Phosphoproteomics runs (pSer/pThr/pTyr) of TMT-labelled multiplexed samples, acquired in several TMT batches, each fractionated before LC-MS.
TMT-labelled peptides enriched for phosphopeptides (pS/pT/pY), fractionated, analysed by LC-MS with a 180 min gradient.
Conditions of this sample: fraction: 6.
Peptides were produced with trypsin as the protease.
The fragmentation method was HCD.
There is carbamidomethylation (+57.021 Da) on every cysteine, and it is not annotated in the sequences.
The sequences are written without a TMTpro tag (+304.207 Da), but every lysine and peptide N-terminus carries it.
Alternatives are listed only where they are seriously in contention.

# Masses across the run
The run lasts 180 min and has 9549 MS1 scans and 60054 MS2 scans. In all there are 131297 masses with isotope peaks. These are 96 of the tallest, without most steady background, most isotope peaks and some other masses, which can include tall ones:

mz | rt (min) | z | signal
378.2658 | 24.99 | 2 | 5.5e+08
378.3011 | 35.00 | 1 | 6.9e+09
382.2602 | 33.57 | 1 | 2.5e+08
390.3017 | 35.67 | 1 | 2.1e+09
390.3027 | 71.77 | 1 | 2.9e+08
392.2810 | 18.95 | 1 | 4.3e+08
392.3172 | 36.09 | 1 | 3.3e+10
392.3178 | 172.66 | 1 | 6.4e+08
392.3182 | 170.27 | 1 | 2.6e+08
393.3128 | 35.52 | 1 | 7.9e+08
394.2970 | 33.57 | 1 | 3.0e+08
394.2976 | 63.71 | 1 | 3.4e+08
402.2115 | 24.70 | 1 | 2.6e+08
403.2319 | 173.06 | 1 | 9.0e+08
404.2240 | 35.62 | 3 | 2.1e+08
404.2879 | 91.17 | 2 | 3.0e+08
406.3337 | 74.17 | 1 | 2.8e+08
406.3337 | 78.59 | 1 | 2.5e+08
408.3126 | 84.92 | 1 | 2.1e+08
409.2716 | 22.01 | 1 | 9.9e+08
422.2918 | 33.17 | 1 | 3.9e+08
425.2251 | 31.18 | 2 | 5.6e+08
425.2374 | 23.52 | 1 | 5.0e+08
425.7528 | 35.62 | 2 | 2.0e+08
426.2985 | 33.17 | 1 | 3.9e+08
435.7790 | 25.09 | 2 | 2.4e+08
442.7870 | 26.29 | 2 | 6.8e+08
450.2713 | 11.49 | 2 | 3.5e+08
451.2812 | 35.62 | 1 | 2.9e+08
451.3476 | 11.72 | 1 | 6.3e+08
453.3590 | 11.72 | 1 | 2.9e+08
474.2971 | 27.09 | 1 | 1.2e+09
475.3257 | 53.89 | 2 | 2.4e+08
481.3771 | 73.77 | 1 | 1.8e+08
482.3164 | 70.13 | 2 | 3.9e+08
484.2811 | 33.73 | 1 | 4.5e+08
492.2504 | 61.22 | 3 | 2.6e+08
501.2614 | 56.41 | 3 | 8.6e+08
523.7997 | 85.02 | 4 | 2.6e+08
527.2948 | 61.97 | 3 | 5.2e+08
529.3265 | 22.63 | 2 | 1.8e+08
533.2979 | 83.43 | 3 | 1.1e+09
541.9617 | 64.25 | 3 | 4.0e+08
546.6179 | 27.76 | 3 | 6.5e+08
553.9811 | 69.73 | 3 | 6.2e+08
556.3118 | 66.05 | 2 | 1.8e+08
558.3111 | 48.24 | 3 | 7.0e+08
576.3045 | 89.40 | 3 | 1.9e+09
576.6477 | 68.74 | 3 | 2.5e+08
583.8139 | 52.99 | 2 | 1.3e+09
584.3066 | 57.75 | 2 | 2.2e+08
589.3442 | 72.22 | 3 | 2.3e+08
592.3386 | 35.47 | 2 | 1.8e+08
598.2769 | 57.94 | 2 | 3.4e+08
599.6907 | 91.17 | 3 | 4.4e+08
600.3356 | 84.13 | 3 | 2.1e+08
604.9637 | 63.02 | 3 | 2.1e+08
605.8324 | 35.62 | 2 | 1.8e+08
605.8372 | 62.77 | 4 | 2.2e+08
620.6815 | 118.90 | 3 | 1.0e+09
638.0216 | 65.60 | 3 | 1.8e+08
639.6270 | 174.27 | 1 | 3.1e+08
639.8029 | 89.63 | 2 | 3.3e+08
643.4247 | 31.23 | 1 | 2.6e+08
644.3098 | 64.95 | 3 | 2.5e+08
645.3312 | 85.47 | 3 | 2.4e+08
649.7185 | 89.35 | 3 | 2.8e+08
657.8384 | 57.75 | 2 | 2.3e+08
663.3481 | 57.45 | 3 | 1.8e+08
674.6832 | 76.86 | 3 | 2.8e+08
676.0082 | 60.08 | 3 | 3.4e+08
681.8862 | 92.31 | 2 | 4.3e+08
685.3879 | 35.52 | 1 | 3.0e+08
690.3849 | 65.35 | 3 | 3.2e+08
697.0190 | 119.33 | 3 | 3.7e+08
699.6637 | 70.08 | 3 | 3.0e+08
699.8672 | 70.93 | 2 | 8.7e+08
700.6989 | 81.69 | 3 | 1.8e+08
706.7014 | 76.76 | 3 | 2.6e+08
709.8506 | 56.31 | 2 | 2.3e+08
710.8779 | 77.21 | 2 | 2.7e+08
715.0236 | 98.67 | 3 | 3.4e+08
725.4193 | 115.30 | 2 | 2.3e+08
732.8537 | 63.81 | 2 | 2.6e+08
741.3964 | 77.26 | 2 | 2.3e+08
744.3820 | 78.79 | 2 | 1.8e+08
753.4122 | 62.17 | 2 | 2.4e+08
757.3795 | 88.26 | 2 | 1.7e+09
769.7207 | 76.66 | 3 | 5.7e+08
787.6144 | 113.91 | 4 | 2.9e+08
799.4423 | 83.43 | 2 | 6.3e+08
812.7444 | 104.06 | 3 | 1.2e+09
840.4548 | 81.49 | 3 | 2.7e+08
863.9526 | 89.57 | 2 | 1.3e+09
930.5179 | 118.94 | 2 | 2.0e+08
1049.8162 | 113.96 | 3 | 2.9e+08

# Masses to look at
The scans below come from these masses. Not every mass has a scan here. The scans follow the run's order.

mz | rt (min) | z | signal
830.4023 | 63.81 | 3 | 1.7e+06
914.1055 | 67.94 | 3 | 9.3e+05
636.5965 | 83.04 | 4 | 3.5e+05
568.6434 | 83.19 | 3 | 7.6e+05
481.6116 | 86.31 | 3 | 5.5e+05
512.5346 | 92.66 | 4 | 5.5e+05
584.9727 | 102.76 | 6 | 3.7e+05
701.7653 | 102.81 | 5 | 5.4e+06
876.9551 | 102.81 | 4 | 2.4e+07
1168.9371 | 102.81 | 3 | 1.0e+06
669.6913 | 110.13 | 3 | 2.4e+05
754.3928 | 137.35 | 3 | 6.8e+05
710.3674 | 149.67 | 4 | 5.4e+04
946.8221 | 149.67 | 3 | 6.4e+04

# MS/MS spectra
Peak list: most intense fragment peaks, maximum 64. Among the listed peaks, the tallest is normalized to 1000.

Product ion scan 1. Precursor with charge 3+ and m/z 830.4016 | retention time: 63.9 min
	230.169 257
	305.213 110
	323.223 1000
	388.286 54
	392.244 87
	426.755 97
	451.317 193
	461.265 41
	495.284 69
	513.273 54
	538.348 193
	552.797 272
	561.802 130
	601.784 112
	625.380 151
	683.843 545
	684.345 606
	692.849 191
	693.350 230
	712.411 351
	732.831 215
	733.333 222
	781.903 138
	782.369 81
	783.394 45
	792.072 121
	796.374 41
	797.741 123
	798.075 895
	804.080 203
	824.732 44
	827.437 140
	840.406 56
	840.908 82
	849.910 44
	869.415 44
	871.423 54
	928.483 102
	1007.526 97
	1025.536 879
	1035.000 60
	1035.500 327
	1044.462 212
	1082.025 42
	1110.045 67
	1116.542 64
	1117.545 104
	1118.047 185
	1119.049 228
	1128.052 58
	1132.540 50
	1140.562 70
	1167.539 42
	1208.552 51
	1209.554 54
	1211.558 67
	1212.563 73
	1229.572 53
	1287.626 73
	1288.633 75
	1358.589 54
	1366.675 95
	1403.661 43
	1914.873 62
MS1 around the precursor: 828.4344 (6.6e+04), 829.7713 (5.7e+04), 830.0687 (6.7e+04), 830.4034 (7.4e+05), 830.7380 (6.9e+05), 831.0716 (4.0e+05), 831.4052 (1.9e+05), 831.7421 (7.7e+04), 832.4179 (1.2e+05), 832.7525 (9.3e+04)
Interpretation: GYYSPYSVSGSGSTAGSRTGSR with an M+1 precursor, probability 45%
Ions assigned: whole tag (305.21) | y15++ (683.84) | y15++ isotope (684.35) | b18++ (1035.00) | b6 (1035.50) | y15 (1366.68)

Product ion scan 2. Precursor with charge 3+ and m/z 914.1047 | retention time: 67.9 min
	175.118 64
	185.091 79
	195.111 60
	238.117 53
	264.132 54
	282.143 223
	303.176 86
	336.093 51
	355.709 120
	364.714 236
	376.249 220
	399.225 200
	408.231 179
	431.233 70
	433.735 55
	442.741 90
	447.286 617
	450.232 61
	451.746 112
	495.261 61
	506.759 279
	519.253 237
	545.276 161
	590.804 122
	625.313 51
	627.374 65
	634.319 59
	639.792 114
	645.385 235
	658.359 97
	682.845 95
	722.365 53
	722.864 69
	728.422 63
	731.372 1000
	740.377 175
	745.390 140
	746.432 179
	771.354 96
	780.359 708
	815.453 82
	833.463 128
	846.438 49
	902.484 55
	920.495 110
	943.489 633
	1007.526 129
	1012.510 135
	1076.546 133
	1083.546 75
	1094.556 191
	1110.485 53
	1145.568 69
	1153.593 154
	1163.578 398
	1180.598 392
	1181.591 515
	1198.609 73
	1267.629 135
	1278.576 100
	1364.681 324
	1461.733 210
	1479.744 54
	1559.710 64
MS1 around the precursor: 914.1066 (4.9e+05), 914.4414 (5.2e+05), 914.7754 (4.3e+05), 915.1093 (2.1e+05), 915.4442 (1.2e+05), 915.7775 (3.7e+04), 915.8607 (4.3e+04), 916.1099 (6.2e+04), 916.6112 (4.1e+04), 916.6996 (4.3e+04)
Interpretation: AAPTTSSSSSPPSPAS[Phospho]PTSLNQGAR, probability 99%
Ions assigned: y1 (175.12) | SP internal (185.09) | PP internal (195.11) | SPP-H2O internal (264.13) | SPP internal (282.14) | y3 (303.18) | PAS[Phospho] internal (336.09) | b1 (376.25) | y4 (431.23) | b2 (447.29) | PPSPA internal (450.23) | y10-H3PO4++ (506.76) | y5 (545.28) | y12-H3PO4++ (590.80) | b4-H2O (627.37) | y13-H3PO4++ (634.32) | y12++ (639.79) | b4 (645.39) | y6 (658.36) | y14-H3PO4++ (682.85) | b5-H2O (728.42) | y15-H3PO4++ (731.37) | y7 (745.39) | b5 (746.43) | y15-H2O++ (771.35) | y15++ (780.36) | b6-H2O (815.45) | b6 (833.46) | y8 (846.44) | b7-H2O (902.48) | b7 (920.50) | y9 (943.49) | b8 (1007.53) | y10-H3PO4 (1012.51) | b9-H2O (1076.55) | y11-H3PO4 (1083.55) | b9 (1094.56) | y10 (1110.49) | a10 (1153.59) | b10-H2O (1163.58) | y12-H3PO4 (1180.60) | b10 (1181.59) | y13-H3PO4 (1267.63) | y12 (1278.58) | y14-H3PO4 (1364.68) | y15-H3PO4 (1461.73) | y15 (1559.71)

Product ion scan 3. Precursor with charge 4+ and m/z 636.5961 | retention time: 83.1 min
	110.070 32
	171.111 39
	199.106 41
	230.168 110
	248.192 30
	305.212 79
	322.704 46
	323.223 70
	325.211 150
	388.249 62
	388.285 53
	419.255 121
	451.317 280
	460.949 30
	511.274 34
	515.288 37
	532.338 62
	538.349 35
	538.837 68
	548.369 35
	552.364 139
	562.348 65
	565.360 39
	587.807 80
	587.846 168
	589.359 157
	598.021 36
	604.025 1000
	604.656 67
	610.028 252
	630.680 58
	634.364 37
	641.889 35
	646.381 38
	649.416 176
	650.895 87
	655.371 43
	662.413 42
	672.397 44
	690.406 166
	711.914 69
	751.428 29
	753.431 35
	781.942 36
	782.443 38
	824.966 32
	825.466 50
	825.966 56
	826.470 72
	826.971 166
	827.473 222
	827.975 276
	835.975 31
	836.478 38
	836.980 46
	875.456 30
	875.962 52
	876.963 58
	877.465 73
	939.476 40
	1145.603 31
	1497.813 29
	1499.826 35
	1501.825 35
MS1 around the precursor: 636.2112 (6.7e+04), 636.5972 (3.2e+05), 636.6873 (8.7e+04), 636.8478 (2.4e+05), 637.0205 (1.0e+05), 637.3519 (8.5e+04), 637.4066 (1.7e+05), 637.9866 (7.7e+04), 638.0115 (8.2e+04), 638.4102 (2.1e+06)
Interpretation: NLGTPTSST[Phospho]PRPSITPTK, probability 30% or NLGTPTS[Phospho]STPRPSITPTK, probability 15% or NLGTPTSSTPRPSIT[Phospho]PTK, probability 15% or NLGTPTSS[Phospho]TPRPSITPTK, probability 10%
The site of the modification is ambiguous.
Ions assigned (first sequence): whole tag (305.21) | y3++ (325.21) | b1 (419.26) | y1 (451.32) | b2 (532.34) | y2 (552.36) | b3 (589.36) | y9-H2O++ (641.89) | y3 (649.42) | y9++ (650.90) | a4 (662.41) | b4-H2O (672.40) | b4 (690.41) | b9-H3PO4 (1145.60)

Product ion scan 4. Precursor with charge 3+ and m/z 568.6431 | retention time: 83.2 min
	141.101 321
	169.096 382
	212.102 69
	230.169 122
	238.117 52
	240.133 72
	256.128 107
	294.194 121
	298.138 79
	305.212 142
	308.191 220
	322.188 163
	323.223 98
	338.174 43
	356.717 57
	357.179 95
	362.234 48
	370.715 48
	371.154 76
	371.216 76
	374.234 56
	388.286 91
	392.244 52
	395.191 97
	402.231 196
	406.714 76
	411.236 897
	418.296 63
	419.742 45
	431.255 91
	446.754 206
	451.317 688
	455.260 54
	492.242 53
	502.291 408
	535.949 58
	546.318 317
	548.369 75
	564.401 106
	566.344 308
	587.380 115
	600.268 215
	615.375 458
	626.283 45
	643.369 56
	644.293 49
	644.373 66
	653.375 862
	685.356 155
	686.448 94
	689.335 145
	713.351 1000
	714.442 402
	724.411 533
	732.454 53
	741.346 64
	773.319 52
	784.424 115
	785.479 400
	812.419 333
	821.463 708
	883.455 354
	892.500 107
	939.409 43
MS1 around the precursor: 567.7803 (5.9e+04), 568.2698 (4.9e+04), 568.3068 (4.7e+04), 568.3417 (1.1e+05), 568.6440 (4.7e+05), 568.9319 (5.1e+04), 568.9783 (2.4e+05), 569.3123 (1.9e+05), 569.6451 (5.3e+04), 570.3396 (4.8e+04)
Interpretation: GS[Phospho]ALVAPASDK, probability 99%
Ions assigned: AP-CO internal (141.10) | AP internal (169.10) | PAS-H2O internal (238.12) | APA internal (240.13) | PAS internal (256.13) | whole tag (305.21) | b1 (362.23) | PASD internal (371.15) | y5-H2O++ (402.23) | y5++ (411.24) | b2-H3PO4 (431.26) | y6++ (446.75) | y1 (451.32) | b3-H3PO4 (502.29) | y2 (566.34) | b3 (600.27) | b4-H3PO4 (615.38) | y3 (653.38) | a4 (685.36) | b4 (713.35) | b5-H3PO4 (714.44) | y4 (724.41) | a5 (784.42) | b6-H3PO4 (785.48) | b5 (812.42) | y5 (821.46) | b6 (883.46) | y6 (892.50)

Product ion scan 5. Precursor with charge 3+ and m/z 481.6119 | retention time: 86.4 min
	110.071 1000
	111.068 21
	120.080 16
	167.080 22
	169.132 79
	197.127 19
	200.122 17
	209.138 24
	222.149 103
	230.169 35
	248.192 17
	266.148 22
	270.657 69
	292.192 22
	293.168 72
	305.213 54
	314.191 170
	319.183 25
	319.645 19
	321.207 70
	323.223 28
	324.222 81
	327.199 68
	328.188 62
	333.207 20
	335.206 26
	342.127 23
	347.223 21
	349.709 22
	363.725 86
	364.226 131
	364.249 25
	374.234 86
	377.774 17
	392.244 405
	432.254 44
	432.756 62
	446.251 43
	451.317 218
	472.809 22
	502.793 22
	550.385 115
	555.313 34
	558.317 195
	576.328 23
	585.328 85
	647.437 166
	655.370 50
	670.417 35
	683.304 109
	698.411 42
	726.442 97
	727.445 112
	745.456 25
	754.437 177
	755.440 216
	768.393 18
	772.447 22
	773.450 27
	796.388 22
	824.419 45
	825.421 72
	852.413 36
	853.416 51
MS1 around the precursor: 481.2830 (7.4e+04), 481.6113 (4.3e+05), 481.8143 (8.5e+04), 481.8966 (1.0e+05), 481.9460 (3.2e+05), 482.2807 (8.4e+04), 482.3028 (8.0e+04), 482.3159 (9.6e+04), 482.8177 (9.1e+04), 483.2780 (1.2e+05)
Interpretation: S[Phospho]PNLPVK, probability 35%
Ions assigned: y5+++ (292.19) | whole tag (305.21) | y3++ (324.22) | y1 (451.32) | y2 (550.39) | b3-H3PO4 (585.33) | y3 (647.44) | b3 (683.30) | b4-H3PO4 (698.41) | a4 (768.39) | b4 (796.39)

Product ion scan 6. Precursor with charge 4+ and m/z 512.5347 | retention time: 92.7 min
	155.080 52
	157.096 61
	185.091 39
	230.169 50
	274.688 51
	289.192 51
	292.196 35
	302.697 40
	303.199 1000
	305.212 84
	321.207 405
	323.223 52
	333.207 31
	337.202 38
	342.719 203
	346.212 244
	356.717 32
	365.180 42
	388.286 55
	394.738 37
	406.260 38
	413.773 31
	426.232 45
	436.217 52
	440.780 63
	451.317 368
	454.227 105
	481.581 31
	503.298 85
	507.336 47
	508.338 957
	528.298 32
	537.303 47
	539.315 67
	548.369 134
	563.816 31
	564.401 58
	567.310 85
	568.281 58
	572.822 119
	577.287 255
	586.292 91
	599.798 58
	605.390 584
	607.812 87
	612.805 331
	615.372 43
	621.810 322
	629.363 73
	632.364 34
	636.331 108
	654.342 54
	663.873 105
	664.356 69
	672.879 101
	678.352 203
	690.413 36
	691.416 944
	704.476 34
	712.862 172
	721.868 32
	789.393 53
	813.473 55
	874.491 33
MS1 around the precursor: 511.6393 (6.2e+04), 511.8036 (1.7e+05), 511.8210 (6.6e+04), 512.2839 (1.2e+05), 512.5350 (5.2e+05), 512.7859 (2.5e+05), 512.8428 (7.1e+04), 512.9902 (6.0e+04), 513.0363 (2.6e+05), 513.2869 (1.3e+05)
Interpretation: RFT[Phospho]PPSTALSPGK, probability 95%
Ions assigned: PG internal (155.08) | PS-CO internal (157.10) | PS internal (185.09) | y3++ (303.20) | whole tag (305.21) | b3-H3PO4++ (346.21) | b4-H3PO4++ (394.74) | y1 (451.32) | PPSTA internal (454.23) | y2 (508.34) | b7-H3PO4++ (537.30) | PPSTAL internal (567.31) | b8-H3PO4++ (572.82) | b7-H2O++ (577.29) | b7++ (586.29) | y3 (605.39) | b8-H2O++ (612.81) | b8++ (621.81) | b9-H3PO4++ (629.36) | b10-H3PO4++ (672.88) | b9++ (678.35) | b3-H3PO4 (691.42) | b10-H2O++ (712.86) | b10++ (721.87) | b3 (789.39)

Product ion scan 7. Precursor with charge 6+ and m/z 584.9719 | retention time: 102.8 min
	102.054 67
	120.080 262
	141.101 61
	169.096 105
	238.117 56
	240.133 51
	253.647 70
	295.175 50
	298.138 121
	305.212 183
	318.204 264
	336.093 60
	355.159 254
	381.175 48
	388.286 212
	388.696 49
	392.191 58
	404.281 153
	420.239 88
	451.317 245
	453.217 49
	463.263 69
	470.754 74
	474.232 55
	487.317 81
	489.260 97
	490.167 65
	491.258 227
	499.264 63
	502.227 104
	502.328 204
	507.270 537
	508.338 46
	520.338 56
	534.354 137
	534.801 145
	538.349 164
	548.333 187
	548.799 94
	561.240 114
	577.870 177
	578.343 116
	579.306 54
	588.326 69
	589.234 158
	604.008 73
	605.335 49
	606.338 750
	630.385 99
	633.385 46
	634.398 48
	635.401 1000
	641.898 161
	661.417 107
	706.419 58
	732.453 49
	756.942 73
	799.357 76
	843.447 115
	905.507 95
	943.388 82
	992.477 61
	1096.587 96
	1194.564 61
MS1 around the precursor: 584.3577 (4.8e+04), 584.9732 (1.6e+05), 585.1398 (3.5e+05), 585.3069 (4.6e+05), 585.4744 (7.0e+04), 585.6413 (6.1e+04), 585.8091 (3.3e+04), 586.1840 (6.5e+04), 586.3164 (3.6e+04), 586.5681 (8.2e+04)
Interpretation: DSVPAS[Phospho]PGVPAADFPAETEQSKPSK, probability 99%
Ions assigned: Imm-E (102.05) | Imm-F (120.08) | PA-CO internal (141.10) | PA internal (169.10) | PAA internal (240.13) | PAE internal (298.14) | whole tag (305.21) | y3++ (318.20) | PAS[Phospho] internal (336.09) | PAAD internal (355.16) | b1 (420.24) | y1 (451.32) | b2-H2O (489.26) | PAS[Phospho]PG internal (490.17) | PAADF internal (502.23) | b2 (507.27) | y2-H2O (520.34) | y4++ (534.35) | y2 (538.35) | y5++ (577.87) | a3 (578.34) | b3-H2O (588.33) | PAS[Phospho]PGV internal (589.23) | y11+++ (604.01) | b3 (606.34) | y6-NH3++ (633.39) | y3 (635.40) | y6++ (641.90) | y7++ (706.42) | y8++ (756.94) | b6-H3PO4 (843.45) | y11++ (905.51) | b9-H3PO4 (1096.59) | b9 (1194.56)

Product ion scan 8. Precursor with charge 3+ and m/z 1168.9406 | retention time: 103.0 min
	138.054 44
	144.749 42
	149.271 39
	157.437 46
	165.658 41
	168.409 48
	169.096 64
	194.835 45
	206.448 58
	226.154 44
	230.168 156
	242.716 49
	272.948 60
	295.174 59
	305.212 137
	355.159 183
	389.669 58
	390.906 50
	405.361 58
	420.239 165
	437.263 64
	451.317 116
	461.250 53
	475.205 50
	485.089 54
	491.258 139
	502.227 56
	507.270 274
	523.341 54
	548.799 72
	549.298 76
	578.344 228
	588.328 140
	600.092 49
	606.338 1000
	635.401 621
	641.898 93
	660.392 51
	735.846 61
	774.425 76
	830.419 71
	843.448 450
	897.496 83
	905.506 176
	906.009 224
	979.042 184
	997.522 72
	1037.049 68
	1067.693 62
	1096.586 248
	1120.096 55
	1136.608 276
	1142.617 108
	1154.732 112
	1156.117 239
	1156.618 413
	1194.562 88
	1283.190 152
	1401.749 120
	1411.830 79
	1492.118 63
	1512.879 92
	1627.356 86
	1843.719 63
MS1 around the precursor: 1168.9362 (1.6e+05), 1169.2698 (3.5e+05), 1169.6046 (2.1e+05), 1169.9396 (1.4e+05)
The same neutral mass as scan 7, at another charge and at about the same time. Recurring here: scan 7's b1, b2, b3, b9, y1, y3, y6++ and y11++.
Interpretation: DSVPAS[Phospho]PGVPAADFPAETEQSKPSK, probability 99%
Ions assigned: PA internal (169.10) | whole tag (305.21) | PAAD internal (355.16) | b1 (420.24) | y1 (451.32) | PAADF internal (502.23) | b2 (507.27) | a3 (578.34) | b3-H2O (588.33) | b3 (606.34) | y3 (635.40) | y6++ (641.90) | b5 (774.43) | b6-H3PO4 (843.45) | y11++ (905.51) | y11++ isotope (906.01) | y12++ (979.04) | b8-H3PO4 (997.52) | y4 (1067.69) | b9-H3PO4 (1096.59) | y5 (1154.73) | y16++ (1156.12) | y16++ isotope (1156.62) | b9 (1194.56) | y7 (1411.83) | y8 (1512.88)

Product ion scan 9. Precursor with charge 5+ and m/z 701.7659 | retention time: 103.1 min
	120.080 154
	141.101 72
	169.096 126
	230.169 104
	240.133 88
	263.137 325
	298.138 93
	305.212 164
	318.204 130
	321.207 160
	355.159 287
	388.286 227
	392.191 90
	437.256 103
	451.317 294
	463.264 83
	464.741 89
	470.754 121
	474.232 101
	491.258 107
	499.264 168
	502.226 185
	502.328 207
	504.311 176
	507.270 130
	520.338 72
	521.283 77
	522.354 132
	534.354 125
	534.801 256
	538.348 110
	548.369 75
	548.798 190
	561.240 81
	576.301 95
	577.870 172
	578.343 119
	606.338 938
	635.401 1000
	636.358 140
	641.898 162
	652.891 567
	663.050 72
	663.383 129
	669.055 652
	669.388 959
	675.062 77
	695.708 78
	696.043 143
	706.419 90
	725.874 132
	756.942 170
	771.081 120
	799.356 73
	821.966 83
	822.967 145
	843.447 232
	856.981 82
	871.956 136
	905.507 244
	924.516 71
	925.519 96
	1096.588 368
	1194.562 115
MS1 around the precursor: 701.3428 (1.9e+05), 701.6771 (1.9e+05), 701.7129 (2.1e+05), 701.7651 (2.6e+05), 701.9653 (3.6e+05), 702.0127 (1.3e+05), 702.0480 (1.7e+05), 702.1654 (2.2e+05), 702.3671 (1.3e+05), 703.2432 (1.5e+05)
The same neutral mass as scan 7, in a different charge state and at about the same time. The peaks in common include scan 7's y3, y3++, y4++, y5++, y6++, y7++, y8++ and y11++.
Interpretation: DSVPAS[Phospho]PGVPAADFPAETEQSKPSK, probability 99%
Ions assigned: Imm-F (120.08) | PAA internal (240.13) | PAE internal (298.14) | whole tag (305.21) | y3++ (318.20) | PAAD internal (355.16) | y1 (451.32) | PAADF internal (502.23) | b2 (507.27) | y2-H2O (520.34) | y4++ (534.35) | y2 (538.35) | y5++ (577.87) | a3 (578.34) | b3 (606.34) | y3 (635.40) | y6++ (641.90) | y7++ (706.42) | y8++ (756.94) | y16+++ (771.08) | b6-H3PO4 (843.45) | y10++ (856.98) | y11++ (905.51) | b9-H3PO4 (1096.59) | b9 (1194.56)

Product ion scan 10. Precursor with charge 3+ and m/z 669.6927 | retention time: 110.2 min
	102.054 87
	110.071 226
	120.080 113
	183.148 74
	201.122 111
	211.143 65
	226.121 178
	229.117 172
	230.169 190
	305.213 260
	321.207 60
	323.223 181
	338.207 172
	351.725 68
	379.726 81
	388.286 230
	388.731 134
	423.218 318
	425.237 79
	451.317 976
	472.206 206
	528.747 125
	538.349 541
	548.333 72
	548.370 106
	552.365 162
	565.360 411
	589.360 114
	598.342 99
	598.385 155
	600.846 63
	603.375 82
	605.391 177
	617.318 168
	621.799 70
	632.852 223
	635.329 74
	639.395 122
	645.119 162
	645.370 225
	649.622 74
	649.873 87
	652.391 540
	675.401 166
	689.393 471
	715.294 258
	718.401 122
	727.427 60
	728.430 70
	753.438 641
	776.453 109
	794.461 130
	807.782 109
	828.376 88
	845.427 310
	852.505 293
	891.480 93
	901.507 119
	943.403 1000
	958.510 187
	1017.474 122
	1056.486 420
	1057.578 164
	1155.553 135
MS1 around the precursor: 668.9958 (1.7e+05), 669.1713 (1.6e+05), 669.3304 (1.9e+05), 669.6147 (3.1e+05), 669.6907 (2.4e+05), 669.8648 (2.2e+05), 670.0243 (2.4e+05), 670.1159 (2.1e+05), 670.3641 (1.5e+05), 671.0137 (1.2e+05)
Interpretation: S[Phospho]GGELDIVVTSNK, probability 85%
Ions assigned: Imm-E (102.05) | VT internal (201.12) | LD internal (229.12) | whole tag (305.21) | y1 (451.32) | b1 (472.21) | y2-NH3 (548.33) | y2 (565.36) | b4-H3PO4 (617.32) | y3 (652.39) | b4 (715.29) | y4 (753.44) | b5 (828.38) | b6-H3PO4 (845.43) | y5 (852.51) | b6 (943.40) | b7-H3PO4 (958.51) | b7 (1056.49) | b8-H3PO4 (1057.58) | b8 (1155.55)

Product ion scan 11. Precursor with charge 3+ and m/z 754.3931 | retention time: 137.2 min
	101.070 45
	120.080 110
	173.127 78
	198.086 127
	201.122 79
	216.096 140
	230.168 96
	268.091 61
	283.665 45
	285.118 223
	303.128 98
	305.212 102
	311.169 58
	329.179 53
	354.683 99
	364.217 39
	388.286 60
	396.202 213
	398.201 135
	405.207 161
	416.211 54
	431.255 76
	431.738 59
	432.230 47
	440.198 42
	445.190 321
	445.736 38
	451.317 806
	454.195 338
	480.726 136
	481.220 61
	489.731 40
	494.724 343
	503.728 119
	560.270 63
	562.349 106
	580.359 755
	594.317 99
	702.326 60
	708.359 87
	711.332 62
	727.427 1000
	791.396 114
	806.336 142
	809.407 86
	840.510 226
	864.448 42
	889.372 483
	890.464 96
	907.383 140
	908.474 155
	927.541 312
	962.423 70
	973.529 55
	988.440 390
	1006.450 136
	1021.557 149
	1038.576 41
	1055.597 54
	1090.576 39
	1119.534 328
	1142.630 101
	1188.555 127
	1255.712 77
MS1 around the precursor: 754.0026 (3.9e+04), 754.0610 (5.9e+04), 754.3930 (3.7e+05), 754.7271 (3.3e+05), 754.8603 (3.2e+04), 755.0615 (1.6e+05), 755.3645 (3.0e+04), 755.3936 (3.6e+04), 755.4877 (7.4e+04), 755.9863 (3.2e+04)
Interpretation: GS[Phospho]YNTVLSQSLFEK, probability 95%
Ions assigned: Imm-Q (101.07) | Imm-F (120.08) | TV-CO internal (173.13) | NT-H2O internal (198.09) | TV internal (201.12) | NT internal (216.10) | SQS-H2O internal (285.12) | SQS internal (303.13) | whole tag (305.21) | LSQ-H2O internal (311.17) | LSQ internal (329.18) | y3++ (364.22) | LSQS internal (416.21) | b2-H3PO4 (431.26) | y1 (451.32) | y2-H2O (562.35) | y2 (580.36) | b3-H3PO4 (594.32) | b4-H3PO4 (708.36) | y3 (727.43) | b4 (806.34) | b5-H3PO4 (809.41) | y4 (840.51) | b5-H2O (889.37) | b5 (907.38) | b6-H3PO4 (908.47) | y5 (927.54) | b6-H2O (988.44) | b6 (1006.45) | b7-H3PO4 (1021.56) | y6-NH3 (1038.58) | y6 (1055.60) | b7 (1119.53) | y7 (1142.63) | b8-H2O (1188.56) | y8 (1255.71)

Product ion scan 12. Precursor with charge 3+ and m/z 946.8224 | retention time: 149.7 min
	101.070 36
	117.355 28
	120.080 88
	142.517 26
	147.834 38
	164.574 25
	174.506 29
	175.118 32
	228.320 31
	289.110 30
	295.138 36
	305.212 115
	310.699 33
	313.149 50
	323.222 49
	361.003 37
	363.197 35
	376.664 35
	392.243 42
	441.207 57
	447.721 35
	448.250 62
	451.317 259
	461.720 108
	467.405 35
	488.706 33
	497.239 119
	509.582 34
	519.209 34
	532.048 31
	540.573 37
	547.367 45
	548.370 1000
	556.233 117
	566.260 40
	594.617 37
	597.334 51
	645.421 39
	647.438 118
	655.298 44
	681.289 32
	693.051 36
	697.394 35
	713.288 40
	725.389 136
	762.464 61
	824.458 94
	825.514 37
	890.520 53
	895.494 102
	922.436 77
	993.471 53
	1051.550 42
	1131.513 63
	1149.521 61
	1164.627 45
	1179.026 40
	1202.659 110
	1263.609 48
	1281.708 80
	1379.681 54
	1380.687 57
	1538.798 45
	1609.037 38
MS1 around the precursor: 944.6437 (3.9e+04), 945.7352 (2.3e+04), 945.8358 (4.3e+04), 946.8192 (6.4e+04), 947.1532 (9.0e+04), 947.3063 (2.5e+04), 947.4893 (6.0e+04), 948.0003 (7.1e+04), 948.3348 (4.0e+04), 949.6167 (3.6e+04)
Interpretation: GFS[Phospho]FVASSLVQEPSQQDVPK, probability 95%
Ions assigned: Imm-Q (101.07) | Imm-F (120.08) | PSQ-H2O internal (295.14) | whole tag (305.21) | PSQ internal (313.15) | PSQQ internal (441.21) | y1 (451.32) | y2 (548.37) | PSQQD internal (556.23) | y3 (647.44) | PSQQDV internal (655.30) | b4-H3PO4 (725.39) | y4 (762.46) | b5-H3PO4 (824.46) | y5 (890.52) | b6-H3PO4 (895.49) | b5 (922.44) | b6 (993.47) | b8-H2O (1149.52) | y8 (1202.66) | b10-H3PO4 (1281.71) | b10 (1379.68) | b10 isotope (1380.69) | b12-H3PO4 (1538.80)

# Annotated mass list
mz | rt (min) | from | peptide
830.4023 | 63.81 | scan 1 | GYYSPYSVSGSGSTAGSRTGSR with an M+1 precursor (only a guess)
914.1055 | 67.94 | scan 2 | AAPTTSSSSSPPSPAS[Phospho]PTSLNQGAR
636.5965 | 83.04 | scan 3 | NLGTPTSST[Phospho]PRPSITPTK (only a guess)
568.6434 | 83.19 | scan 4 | GS[Phospho]ALVAPASDK
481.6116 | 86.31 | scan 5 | S[Phospho]PNLPVK (only a guess)
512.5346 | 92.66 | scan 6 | RFT[Phospho]PPSTALSPGK
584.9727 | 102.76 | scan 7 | DSVPAS[Phospho]PGVPAADFPAETEQSKPSK
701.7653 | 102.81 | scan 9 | DSVPAS[Phospho]PGVPAADFPAETEQSKPSK
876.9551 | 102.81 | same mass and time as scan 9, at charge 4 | DSVPAS[Phospho]PGVPAADFPAETEQSKPSK
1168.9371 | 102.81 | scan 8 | DSVPAS[Phospho]PGVPAADFPAETEQSKPSK
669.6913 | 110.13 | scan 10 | S[Phospho]GGELDIVVTSNK
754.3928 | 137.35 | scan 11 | GS[Phospho]YNTVLSQSLFEK
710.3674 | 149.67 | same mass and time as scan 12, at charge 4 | GFS[Phospho]FVASSLVQEPSQQDVPK
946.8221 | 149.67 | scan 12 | GFS[Phospho]FVASSLVQEPSQQDVPK